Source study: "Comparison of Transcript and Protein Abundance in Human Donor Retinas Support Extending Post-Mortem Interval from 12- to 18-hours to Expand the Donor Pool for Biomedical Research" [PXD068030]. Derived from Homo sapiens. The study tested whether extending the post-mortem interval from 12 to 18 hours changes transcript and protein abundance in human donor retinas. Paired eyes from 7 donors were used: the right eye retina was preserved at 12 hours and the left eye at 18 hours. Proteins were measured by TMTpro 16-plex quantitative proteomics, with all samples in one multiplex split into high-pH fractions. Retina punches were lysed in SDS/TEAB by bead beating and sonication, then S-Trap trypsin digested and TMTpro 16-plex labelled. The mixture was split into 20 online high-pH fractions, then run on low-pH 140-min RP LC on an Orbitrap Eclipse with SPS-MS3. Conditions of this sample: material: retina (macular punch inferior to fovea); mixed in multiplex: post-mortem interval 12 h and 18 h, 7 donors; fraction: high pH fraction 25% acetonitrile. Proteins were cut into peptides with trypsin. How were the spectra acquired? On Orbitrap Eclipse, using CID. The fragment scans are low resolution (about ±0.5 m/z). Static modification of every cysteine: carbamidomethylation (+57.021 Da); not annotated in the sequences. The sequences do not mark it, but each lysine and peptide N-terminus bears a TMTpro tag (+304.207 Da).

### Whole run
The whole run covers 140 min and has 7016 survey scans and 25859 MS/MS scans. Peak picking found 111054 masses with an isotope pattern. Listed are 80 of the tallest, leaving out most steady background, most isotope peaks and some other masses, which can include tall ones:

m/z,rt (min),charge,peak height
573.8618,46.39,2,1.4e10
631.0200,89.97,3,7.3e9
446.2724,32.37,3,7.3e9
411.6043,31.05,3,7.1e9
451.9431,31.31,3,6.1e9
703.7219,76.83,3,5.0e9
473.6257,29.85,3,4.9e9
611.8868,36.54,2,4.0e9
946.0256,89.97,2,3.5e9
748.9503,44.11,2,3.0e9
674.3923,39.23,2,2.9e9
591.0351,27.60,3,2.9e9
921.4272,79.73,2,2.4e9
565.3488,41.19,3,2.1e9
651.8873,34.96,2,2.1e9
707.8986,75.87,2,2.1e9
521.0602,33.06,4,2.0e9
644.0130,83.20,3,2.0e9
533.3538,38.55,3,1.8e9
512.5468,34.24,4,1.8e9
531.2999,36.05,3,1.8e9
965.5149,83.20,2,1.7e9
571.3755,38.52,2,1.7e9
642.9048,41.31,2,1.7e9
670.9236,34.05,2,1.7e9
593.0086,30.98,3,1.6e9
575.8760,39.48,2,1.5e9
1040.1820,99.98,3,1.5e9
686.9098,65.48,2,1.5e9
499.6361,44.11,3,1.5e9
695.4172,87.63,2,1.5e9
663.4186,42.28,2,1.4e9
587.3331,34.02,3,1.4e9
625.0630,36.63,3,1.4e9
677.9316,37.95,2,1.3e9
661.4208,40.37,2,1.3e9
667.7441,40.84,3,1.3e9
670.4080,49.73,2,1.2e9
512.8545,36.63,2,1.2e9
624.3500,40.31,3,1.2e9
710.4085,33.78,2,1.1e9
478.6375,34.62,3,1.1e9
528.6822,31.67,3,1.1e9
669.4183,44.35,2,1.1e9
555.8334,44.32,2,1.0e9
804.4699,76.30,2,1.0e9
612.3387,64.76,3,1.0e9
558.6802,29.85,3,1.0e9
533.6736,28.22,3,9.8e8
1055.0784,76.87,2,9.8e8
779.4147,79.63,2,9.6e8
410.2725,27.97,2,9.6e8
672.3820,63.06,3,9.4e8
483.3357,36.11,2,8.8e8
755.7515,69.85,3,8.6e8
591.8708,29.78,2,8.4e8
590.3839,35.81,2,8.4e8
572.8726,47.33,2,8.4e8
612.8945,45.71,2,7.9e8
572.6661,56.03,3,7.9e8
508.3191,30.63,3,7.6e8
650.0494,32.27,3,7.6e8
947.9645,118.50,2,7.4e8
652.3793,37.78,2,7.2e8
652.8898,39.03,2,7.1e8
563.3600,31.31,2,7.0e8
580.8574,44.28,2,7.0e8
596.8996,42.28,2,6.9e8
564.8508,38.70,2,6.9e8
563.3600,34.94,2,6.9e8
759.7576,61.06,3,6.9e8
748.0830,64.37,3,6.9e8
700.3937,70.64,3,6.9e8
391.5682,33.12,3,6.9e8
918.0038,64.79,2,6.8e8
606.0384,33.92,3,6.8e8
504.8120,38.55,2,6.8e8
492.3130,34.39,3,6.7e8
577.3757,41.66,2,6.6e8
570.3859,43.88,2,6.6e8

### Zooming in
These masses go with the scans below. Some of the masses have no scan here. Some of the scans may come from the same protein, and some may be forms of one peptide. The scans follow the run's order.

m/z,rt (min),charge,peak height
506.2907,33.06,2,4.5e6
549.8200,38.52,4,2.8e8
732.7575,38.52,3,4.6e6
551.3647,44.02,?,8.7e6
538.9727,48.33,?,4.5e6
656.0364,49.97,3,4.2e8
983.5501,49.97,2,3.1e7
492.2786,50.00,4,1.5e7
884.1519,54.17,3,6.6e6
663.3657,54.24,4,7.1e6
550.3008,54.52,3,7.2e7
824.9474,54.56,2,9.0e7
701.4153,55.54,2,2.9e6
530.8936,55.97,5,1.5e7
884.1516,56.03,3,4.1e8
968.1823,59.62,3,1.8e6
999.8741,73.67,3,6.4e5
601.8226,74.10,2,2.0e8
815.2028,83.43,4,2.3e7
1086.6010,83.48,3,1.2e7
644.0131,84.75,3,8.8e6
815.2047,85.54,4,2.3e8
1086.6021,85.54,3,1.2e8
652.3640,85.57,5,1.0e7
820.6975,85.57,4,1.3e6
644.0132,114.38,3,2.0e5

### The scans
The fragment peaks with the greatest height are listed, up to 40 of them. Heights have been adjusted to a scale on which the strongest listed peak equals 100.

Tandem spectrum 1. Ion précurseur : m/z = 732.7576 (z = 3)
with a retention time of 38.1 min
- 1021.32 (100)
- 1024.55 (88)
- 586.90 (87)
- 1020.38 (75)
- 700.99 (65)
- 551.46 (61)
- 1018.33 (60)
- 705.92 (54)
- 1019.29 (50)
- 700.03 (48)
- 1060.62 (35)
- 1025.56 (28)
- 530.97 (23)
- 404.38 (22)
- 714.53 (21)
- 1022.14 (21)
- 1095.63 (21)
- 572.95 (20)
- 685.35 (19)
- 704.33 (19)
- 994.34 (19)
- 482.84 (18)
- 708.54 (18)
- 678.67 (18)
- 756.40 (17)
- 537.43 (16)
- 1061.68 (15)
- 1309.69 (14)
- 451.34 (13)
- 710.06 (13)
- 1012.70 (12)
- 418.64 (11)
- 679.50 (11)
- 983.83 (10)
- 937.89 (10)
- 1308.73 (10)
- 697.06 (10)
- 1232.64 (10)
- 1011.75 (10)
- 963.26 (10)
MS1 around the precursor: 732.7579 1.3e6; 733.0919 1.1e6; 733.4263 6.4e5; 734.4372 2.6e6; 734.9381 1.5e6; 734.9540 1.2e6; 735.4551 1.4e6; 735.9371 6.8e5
Fragment assignments: y6 at 685.35, y9 at 1024.55, y10 at 1095.63, y11 at 1232.64, b3^2 at 482.84, b4^2 at 551.46, b5^2 at 586.90, b8^2 at 756.40, b12^2 at 963.26, b13^2 at 1011.75, y9+i at 1025.56
Sequence: KVQHAPLEMGPQPR, firm, 99%
Source protein: S-arrestin (SAG, P10523)

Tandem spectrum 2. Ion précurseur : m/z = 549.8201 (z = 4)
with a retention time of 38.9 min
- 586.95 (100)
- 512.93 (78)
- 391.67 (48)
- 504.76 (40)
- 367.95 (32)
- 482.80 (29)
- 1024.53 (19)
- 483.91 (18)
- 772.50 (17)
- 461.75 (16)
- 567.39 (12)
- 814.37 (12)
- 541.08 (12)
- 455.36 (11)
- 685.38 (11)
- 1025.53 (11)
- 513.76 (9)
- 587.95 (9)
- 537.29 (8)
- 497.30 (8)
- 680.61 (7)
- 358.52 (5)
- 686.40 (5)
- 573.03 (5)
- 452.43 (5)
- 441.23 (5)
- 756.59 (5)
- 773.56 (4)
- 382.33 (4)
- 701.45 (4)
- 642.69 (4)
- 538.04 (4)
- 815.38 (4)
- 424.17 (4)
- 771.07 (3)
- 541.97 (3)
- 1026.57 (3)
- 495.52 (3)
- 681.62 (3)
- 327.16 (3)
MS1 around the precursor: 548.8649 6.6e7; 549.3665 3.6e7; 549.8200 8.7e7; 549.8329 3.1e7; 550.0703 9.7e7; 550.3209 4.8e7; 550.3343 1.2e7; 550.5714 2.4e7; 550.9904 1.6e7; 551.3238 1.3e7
The same neutral mass as scan 1, in a different charge state. Shared peaks include scan 1's b3^2, b5^2, b8^2, y6 and y9.
Fragment assignments: y4 at 497.30, y6 at 685.38, y7 at 814.37, y9 at 1024.53, y9^2 at 512.93, b3^2 at 482.80, b5^2 at 586.95, b7^3 at 461.75, b8^2 at 756.59, b8^3 at 504.76, b10^3 at 567.39, y5-NH3 at 537.29, y8-H2O^2 at 455.36, y6+i at 686.40, y7+i at 815.38, y9+i at 1025.53
Sequence: KVQHAPLEMGPQPR, firm, 99%
Source protein: S-arrestin (SAG, P10523)

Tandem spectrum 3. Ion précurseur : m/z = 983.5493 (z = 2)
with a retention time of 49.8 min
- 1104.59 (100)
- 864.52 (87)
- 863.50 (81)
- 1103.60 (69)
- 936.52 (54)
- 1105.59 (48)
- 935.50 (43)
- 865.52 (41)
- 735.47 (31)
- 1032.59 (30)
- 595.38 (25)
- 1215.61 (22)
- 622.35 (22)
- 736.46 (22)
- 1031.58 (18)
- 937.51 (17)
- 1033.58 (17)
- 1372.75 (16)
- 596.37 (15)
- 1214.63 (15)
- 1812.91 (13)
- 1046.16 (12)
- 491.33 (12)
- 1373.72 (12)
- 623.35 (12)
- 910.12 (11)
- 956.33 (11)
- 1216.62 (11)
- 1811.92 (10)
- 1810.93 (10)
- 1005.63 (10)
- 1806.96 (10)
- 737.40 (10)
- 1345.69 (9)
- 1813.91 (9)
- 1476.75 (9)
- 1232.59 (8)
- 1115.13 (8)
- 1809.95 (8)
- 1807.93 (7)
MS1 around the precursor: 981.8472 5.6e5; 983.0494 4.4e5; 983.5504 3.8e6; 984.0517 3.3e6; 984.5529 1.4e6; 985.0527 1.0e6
Fragment assignments: y3 at 595.38, y6 at 935.50, y8 at 1103.60, b2 at 491.33, b3 at 622.35, b4 at 735.47, b5 at 863.50, b7 at 1031.58, y9-NH3 at 1214.63, b3+i at 623.35
Sequence: SVMLQPAPQDSGK, firm, 99%
Source protein: S-arrestin (SAG, P10523)

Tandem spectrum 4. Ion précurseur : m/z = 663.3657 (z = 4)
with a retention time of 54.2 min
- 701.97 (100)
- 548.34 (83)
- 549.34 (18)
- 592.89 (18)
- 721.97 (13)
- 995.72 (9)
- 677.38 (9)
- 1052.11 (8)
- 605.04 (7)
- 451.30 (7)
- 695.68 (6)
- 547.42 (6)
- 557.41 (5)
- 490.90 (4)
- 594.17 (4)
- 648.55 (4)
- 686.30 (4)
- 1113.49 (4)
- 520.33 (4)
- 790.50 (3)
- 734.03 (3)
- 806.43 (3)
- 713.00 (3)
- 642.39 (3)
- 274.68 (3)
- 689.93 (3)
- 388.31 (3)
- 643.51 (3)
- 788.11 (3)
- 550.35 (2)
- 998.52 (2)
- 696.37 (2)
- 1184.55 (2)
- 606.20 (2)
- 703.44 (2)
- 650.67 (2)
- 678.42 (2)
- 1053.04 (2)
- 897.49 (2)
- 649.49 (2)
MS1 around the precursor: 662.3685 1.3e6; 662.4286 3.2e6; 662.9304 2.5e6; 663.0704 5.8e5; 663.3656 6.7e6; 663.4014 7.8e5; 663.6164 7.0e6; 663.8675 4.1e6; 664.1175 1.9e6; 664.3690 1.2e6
Fragment assignments: y1 at 451.30, y2 at 548.34, y2^2 at 274.68, y4^2 at 547.42, y5^2 at 605.04, y7^2 at 734.03, b6 at 897.49, b7 at 998.52, b8 at 1113.49, b8^2 at 557.41, b9 at 1184.55, b9^2 at 592.89, b11^2 at 721.97, b13^2 at 995.72, b14^2 at 1052.11, b14^3 at 701.97, b4-H2O at 677.38, y2+i at 549.34, b4-H2O+i at 678.42
Sequence: AFATDSTDAEEDKIPK, firm, 99%
Source protein: S-arrestin (SAG, P10523)

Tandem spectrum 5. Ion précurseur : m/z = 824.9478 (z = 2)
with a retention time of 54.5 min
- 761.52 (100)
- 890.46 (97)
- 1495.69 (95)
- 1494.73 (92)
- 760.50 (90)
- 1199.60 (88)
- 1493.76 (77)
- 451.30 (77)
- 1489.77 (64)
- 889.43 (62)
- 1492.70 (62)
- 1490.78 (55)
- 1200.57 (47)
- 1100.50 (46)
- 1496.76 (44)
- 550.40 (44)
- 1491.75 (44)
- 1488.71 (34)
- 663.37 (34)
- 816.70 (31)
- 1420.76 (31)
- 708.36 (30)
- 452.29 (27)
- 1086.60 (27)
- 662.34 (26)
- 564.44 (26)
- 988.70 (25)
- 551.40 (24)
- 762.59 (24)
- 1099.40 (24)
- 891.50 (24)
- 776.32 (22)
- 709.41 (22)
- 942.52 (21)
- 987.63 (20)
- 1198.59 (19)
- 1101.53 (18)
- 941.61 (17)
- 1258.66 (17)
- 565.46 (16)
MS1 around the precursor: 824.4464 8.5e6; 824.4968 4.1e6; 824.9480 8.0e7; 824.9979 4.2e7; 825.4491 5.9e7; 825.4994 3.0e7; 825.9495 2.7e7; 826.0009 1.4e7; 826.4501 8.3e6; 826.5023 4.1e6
Fragment assignments: y1 at 451.30, y2 at 550.40, y5 at 941.61, b4 at 708.36, b7 at 1099.40, b8 at 1198.59, y3-NH3 at 662.34, a6 at 942.52, y1+i at 452.29
Sequence: SCGVDFEVK, good, 90%
Source protein: S-arrestin (SAG, P10523)

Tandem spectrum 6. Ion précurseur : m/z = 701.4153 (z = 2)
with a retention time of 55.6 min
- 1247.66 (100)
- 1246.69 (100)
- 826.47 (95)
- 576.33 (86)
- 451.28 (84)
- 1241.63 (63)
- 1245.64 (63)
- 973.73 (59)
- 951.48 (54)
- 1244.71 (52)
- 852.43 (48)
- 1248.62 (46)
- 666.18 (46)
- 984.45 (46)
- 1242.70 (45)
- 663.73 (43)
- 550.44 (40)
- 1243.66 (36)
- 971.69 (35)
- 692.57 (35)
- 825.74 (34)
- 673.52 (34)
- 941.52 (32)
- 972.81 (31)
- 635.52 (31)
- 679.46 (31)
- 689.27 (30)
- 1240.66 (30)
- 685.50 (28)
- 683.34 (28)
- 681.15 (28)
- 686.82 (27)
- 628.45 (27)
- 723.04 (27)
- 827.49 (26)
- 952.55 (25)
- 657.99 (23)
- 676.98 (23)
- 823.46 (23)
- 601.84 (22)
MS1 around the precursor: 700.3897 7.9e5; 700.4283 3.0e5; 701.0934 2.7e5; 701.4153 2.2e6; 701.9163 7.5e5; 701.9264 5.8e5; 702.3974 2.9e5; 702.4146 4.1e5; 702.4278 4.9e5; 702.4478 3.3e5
Against scan 5, the neutral mass is about 247.07 Da lighter. Recurring here: scan 5's y1, y2 and y5. Shifted by that mass: scan 5's b7 to 852.43 (b5 here), b8 to 951.48 (b6 here).
Fragment assignments: y1 at 451.28, y2 at 550.44, y3 at 679.46, y4 at 826.47, y5 at 941.52, b3 at 576.33, b5 at 852.43, b6 at 951.48, prec-H2O^2 at 692.57, y4+i at 827.49, b6+i at 952.55
Sequence: GVDFEVK, firm, 99%
Source protein: S-arrestin (SAG, P10523)

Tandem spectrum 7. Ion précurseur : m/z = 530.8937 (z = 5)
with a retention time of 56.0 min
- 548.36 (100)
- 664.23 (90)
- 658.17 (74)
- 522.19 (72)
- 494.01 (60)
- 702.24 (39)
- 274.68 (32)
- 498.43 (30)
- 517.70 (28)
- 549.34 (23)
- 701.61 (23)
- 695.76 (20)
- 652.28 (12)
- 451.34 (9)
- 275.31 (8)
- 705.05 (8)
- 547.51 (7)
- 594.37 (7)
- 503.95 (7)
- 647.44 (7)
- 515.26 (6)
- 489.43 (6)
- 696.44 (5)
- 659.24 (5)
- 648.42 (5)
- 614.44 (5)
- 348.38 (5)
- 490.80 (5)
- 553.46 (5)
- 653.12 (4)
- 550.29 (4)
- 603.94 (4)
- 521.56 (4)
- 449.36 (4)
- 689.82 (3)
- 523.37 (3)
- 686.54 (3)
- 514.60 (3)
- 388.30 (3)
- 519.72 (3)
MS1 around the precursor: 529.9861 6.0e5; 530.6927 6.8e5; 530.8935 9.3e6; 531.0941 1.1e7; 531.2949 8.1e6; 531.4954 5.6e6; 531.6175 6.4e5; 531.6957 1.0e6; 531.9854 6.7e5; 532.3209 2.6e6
Same neutral mass as scan 4, in a different charge state, but 2 min later. The peaks in common include that scan's y1, y2 and y2^2.
Fragment assignments: y1 at 451.34, y2 at 548.36, y2^2 at 274.68, b3 at 594.37, y2+i at 549.34
Sequence: AFATDSTDAEEDKIPK, firm, 99%
Source protein: S-arrestin (SAG, P10523)

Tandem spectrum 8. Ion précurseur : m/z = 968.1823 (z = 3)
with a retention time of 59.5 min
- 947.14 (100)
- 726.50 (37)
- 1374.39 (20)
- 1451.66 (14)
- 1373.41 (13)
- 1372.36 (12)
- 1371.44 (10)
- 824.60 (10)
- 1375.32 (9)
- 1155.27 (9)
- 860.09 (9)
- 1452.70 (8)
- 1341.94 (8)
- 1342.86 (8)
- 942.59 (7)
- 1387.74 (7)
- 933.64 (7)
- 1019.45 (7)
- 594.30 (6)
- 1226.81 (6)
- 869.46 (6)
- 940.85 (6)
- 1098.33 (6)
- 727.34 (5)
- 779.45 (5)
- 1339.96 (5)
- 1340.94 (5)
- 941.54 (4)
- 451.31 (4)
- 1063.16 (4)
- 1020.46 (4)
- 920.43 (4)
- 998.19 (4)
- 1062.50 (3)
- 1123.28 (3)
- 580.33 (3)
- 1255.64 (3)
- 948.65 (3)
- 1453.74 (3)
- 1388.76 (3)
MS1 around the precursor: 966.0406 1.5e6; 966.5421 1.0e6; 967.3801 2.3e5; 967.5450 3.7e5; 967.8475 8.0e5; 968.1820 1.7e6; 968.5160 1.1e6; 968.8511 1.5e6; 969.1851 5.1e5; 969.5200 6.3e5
Fragment assignments: y1 at 451.31, y2 at 580.33, y4 at 779.45, y8 at 1255.64, y11^2 at 942.59, y14^2 at 1155.27, b3 at 594.30, b5 at 920.43, b9^2 at 824.60, b10^2 at 860.09, b12^2 at 998.19, b13^2 at 1062.50, b16^2 at 1226.81, y10^2 or b7^2 at 726.50, y10 or b7 at 1451.66
Sequence: SSDYYVKPVAM[+15.9949]EEAQEK, firm, 99%
Source protein: S-arrestin (SAG, P10523)

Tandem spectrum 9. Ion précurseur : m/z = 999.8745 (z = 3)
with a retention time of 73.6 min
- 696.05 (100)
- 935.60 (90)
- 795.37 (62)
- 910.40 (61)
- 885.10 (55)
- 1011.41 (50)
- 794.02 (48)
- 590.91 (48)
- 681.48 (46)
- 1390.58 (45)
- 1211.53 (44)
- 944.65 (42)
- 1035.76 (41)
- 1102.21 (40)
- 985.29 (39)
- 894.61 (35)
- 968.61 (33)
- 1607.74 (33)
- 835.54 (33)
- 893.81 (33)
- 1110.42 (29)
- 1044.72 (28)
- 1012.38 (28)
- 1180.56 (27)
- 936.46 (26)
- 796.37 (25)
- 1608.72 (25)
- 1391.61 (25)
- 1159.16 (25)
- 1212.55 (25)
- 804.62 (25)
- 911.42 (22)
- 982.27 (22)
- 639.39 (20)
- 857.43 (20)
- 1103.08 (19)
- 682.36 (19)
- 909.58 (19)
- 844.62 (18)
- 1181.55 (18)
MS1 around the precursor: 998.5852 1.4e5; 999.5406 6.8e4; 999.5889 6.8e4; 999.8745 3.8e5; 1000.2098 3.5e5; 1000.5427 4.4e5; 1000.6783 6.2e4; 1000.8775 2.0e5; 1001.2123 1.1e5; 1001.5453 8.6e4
Fragment assignments: y3 at 681.48, y4 at 795.37, y5 at 910.40, y6 at 1011.41, y7 at 1110.42, y8 at 1211.53, y12 at 1607.74, y12^2 at 804.62, y14^2 at 909.58, b4 at 857.43, b7 at 1180.56, b7^2 at 590.91, b8^2 at 639.39, b9 at 1390.58, b9^2 at 696.05, b11^2 at 794.02, b12^2 at 844.62, b13^2 at 893.81, b14^2 at 944.65, b16^2 at 1044.72, b17^2 at 1102.21, b18^2 at 1159.16, b12-H2O^2 at 835.54, b13-H2O^2 at 885.10, b14-H2O^2 at 935.60, y3+i at 682.36, y4+i at 796.37, y5+i at 911.42, y6+i at 1012.38, b7+i at 1181.55, y8+i at 1212.55, b9+i at 1391.61, y12+i at 1608.72
Sequence: EIYFHGEPIPVTVTVTN[+0.9840]NTEK, fair, 70%; alternatively EIYFHGEPIPVTVTVTNN[+0.9840]TEK, speculative, 30%
The doubt is over which residue is modified.
Source protein: S-arrestin (SAG, P10523)

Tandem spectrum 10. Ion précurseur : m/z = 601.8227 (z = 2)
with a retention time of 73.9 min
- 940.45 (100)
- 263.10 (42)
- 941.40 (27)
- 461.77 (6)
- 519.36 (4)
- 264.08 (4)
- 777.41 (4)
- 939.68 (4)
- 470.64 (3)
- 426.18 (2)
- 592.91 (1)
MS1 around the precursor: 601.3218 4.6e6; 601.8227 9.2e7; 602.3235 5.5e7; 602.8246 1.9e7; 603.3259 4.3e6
Fragment assignments: y2 at 263.10, y3 at 426.18, b5 at 777.41, b6 at 940.45, b6+i at 941.40
Sequence: LGSNTYPF, fair, 80%; alternatively something else, speculative, 20%
Source protein: S-arrestin (SAG, P10523), if the peptide is right

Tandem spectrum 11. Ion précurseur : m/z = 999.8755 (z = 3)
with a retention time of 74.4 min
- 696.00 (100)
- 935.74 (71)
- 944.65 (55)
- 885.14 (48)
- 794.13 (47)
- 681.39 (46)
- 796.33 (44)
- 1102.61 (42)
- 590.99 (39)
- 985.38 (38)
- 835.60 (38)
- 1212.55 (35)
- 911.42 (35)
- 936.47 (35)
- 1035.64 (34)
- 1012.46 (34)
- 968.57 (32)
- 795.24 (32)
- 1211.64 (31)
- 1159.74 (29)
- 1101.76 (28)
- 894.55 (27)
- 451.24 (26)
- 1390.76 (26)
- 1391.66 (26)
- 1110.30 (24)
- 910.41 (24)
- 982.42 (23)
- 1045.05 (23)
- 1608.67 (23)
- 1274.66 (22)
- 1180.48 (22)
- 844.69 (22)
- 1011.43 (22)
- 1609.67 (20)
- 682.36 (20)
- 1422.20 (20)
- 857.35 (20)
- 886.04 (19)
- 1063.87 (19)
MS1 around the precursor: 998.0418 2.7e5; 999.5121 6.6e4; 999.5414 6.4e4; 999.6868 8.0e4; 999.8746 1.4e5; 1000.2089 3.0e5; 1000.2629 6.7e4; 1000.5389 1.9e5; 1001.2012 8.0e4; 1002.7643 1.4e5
Fragment assignments: y1 at 451.24, y3 at 681.39, y4 at 796.33, y5 at 910.41, y6 at 1011.43, y8 at 1211.64, b4 at 857.35, b7 at 1180.48, b7^2 at 590.99, b9 at 1390.76, b9^2 at 696.00, b11^2 at 794.13, b12^2 at 844.69, b14^2 at 944.65, b16^2 at 1045.05, b17^2 at 1101.76, b12-H2O^2 at 835.60, b13-H2O^2 at 885.14, b14-H2O^2 at 935.74, b16-H2O^2 at 1035.64, b9+i at 1391.66
Sequence: EIYFHGEPIPVTVTVTNN[+0.9840]TEK, fair, 70%; alternatively EIYFHGEPIPVTVTVTN[+0.9840]NTEK, speculative, 25%
The doubt is over which residue is modified.
Source protein: S-arrestin (SAG, P10523)

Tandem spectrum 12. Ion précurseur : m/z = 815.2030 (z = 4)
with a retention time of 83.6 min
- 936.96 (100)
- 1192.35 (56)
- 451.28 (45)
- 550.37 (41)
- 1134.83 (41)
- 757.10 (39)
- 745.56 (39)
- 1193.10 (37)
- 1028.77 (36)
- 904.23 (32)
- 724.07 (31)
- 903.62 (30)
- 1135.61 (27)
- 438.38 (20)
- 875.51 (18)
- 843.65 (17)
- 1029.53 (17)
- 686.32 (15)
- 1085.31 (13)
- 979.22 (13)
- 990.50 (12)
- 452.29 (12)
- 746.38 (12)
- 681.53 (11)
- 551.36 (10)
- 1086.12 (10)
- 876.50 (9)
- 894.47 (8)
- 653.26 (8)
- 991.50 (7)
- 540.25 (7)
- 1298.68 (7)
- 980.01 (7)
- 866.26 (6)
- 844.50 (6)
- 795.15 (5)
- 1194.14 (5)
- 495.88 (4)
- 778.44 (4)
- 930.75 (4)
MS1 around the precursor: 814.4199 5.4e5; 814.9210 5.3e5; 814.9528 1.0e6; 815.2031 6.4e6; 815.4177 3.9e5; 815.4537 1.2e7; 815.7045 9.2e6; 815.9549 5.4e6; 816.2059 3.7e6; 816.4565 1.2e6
Fragment assignments: y1 at 451.28, y2 at 550.37, y4 at 778.44, y5 at 875.51, y5^2 at 438.38, y6 at 990.50, y6^2 at 495.88, b9^2 at 681.53, b10^2 at 745.56, b12^2 at 843.65, b15^2 at 979.22, b16^2 at 1028.77, b17^2 at 1085.31, b18^2 at 1134.83, b19^2 at 1192.35, y1+i at 452.29, y2+i at 551.36, y5+i at 876.50, y6+i at 991.50
Sequence: DYIDHVSQVQPVDGVVLVDPDLVK, firm, 99%
Source protein: S-arrestin (SAG, P10523)

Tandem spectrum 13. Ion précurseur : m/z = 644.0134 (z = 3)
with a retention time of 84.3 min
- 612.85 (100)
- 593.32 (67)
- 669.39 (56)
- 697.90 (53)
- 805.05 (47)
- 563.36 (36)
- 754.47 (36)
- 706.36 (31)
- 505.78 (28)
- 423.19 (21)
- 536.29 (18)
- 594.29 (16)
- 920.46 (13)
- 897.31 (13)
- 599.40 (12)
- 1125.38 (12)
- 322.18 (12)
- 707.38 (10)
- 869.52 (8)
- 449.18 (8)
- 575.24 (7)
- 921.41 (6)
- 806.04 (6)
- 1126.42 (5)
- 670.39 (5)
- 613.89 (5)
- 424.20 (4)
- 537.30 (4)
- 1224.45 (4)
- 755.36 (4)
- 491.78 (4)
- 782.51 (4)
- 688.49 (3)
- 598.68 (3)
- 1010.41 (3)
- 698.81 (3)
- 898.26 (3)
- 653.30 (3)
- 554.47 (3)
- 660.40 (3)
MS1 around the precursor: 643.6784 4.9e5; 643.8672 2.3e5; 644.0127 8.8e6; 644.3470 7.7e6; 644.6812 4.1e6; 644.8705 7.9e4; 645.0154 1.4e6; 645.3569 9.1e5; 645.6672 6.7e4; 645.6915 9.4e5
Fragment assignments: y2 at 322.18, y3 at 423.19, y4 at 536.29, y5 at 593.32, y6 at 706.36, y8 at 920.46, b3 at 653.30, b5 at 897.31, b5^2 at 449.18, b6 at 1010.41, b6^2 at 505.78, b7 at 1125.38, b7^2 at 563.36, b8 at 1224.45, b8^2 at 612.85, b9^2 at 669.39, b10^2 at 697.90, b11^2 at 754.47, b12^2 at 805.05, b9-H2O^2 at 660.40, b13-H2O^2 at 869.52, y3+i at 424.20, y4+i at 537.30, y5+i at 594.29, y6+i at 707.38, b5+i at 898.26, y8+i at 921.41, b7+i at 1126.42
Sequence: YGQEDIDVIGLTFR, firm, 99%
Source protein: S-arrestin (SAG, P10523)

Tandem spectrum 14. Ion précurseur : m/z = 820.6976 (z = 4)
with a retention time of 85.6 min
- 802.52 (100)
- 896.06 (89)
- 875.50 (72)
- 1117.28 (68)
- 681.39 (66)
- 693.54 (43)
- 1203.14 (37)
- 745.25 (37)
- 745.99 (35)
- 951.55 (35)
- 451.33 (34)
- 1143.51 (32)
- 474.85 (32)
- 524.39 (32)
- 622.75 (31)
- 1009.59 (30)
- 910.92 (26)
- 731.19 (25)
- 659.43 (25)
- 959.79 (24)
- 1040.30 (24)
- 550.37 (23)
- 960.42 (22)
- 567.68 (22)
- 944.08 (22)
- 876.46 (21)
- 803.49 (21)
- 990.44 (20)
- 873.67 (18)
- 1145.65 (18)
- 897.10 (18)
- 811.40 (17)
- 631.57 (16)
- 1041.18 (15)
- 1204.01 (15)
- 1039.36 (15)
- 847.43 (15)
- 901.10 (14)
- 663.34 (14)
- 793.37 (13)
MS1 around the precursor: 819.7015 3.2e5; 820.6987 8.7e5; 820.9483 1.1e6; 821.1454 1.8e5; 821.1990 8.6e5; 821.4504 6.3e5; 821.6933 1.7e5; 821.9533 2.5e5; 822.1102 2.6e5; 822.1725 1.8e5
Relative to scan 12, the neutral mass is about 21.98 Da heavier. Recurring here: that scan's b9^2, b10^2, y1, y2 and y5. Moved by the same mass, divided by the ion's charge: that scan's b16^2 to 1039.36, b18^2 to 1145.65, b19^2 to 1203.14.
Fragment assignments: y1 at 451.33, y2 at 550.37, y3 at 663.34, y5 at 875.50, y13^2 at 847.43, y14^2 at 896.06, y15^2 at 960.42, y16^2 at 1009.59, y18^2 at 1117.28, b4 at 811.40, b5^2 at 474.85, b6^2 at 524.39, b7^2 at 567.68, b9^2 at 681.39, b10^2 at 745.25, b16^2 at 1039.36, b18^2 at 1145.65, b19^2 at 1203.14, b4-H2O at 793.37, y6 or b15^2 at 990.44, y5+i at 876.46
Sequence: DYIDHVSQVQPVDGVVLVDPDLVK, carrying a sodium ion in place of a proton (+21.982 Da) at an undetermined site, good, 90%
Source protein: S-arrestin (SAG, P10523)

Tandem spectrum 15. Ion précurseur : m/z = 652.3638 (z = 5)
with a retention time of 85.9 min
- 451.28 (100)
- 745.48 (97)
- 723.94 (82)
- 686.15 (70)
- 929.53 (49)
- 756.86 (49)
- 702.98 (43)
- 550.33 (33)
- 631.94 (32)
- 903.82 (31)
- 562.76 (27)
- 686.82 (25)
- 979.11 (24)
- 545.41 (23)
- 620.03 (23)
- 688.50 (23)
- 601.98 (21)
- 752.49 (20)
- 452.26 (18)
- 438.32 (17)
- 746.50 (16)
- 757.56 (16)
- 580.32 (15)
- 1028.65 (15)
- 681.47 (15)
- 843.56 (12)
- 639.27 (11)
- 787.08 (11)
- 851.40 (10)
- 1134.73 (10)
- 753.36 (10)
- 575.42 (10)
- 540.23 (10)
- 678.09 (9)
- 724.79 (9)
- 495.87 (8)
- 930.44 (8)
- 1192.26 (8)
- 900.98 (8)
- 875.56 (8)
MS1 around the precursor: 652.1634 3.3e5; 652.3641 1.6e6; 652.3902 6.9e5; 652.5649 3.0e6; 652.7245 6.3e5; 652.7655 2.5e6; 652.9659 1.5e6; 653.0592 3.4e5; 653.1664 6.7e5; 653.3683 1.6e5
The same neutral mass as scan 12, at another charge, but 2 min later. Recurring here: scan 12's b15^2, b16^2, b19^2, y1, y2, y5, y5^2 and y6^2.
Fragment assignments: y1 at 451.28, y2 at 550.33, y5 at 875.56, y5^2 at 438.32, y6^2 at 495.87, y7^2 at 545.41, y8^2 at 601.98, y12^2 at 787.08, b8^2 at 631.94, b9^2 at 681.47, b10^2 at 745.48, b12^2 at 843.56, b13^2 at 900.98, b14^2 at 929.53, b15^2 at 979.11, b16^2 at 1028.65, b19^2 at 1192.26, b18^2 or b7 at 1134.73, y1+i at 452.26
Sequence: DYIDHVSQVQPVDGVVLVDPDLVK, firm, 99%
Source protein: S-arrestin (SAG, P10523)

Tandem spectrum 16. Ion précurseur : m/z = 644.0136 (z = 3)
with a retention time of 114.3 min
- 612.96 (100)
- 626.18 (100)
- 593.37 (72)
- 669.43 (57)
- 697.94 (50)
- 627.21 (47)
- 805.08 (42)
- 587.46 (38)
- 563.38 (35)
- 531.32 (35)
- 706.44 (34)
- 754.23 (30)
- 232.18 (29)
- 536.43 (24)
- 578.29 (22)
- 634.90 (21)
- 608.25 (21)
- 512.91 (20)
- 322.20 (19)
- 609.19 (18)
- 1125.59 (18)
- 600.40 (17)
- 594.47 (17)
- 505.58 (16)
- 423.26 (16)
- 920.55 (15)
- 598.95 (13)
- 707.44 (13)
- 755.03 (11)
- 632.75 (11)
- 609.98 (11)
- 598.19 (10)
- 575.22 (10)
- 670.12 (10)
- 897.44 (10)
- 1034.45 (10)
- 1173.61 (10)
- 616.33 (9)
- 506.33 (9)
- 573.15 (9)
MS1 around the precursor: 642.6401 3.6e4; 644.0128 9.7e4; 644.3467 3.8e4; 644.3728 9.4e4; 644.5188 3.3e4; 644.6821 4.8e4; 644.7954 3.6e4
The same precursor as scan 13, but 30 min later. The peaks in common include scan 13's b10^2, b12^2, y2, y3, y4, y5, y6 and y8.
Fragment assignments: y2 at 322.20, y3 at 423.26, y4 at 536.43, y5 at 593.37, y6 at 706.44, y8 at 920.55, b5 at 897.44, b7 at 1125.59, b7^2 at 563.38, b8^2 at 612.96, b9^2 at 669.43, b10^2 at 697.94, b12^2 at 805.08, y10^2 or y5-H2O at 575.22, y5+i at 594.47, y6+i at 707.44
Sequence: YGQEDIDVIGLTFR, firm, 99%
Source protein: S-arrestin (SAG, P10523)

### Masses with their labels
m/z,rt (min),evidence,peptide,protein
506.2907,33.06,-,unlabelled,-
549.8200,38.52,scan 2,KVQHAPLEMGPQPR,SAG
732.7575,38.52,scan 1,KVQHAPLEMGPQPR,SAG
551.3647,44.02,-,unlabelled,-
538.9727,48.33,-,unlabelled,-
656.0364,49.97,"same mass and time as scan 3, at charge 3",SVMLQPAPQDSGK,SAG
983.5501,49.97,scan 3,SVMLQPAPQDSGK,SAG
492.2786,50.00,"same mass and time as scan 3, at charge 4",SVMLQPAPQDSGK,SAG
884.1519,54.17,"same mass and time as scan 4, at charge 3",AFATDSTDAEEDKIPK,SAG
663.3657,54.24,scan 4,AFATDSTDAEEDKIPK,SAG
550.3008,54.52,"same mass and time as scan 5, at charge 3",SCGVDFEVK,SAG
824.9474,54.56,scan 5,SCGVDFEVK,SAG
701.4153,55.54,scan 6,GVDFEVK,SAG
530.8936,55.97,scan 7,AFATDSTDAEEDKIPK,SAG
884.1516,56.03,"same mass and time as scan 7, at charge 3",AFATDSTDAEEDKIPK,SAG
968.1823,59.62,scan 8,SSDYYVKPVAM[+15.9949]EEAQEK,SAG
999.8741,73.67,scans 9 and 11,EIYFHGEPIPVTVTVTNN[+0.9840]TEK (site uncertain),SAG
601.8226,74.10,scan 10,LGSNTYPF (uncertain),"SAG, if the peptide is right"
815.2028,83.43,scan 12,DYIDHVSQVQPVDGVVLVDPDLVK,SAG
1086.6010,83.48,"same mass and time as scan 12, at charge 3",DYIDHVSQVQPVDGVVLVDPDLVK,SAG
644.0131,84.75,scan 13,YGQEDIDVIGLTFR,SAG
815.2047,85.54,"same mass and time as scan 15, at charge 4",DYIDHVSQVQPVDGVVLVDPDLVK,SAG
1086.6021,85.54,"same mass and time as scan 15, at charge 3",DYIDHVSQVQPVDGVVLVDPDLVK,SAG
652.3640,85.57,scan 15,DYIDHVSQVQPVDGVVLVDPDLVK,SAG
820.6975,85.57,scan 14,DYIDHVSQVQPVDGVVLVDPDLVK with a sodium ion in place of a proton (+21.982 Da); the site is not settled,SAG
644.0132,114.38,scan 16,YGQEDIDVIGLTFR,SAG

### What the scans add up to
- Scans 1, 2, 3, 4, 5, 6, 7, 8, 9, 11, 12, 13, 14, 15 and 16: 9 peptides of S-arrestin (SAG, P10523). These scans cover residues 34-57, 71-84, 133-170, 180-193, 216-236 and 255-271 of its 405 residues. Scan 10 may belong here too.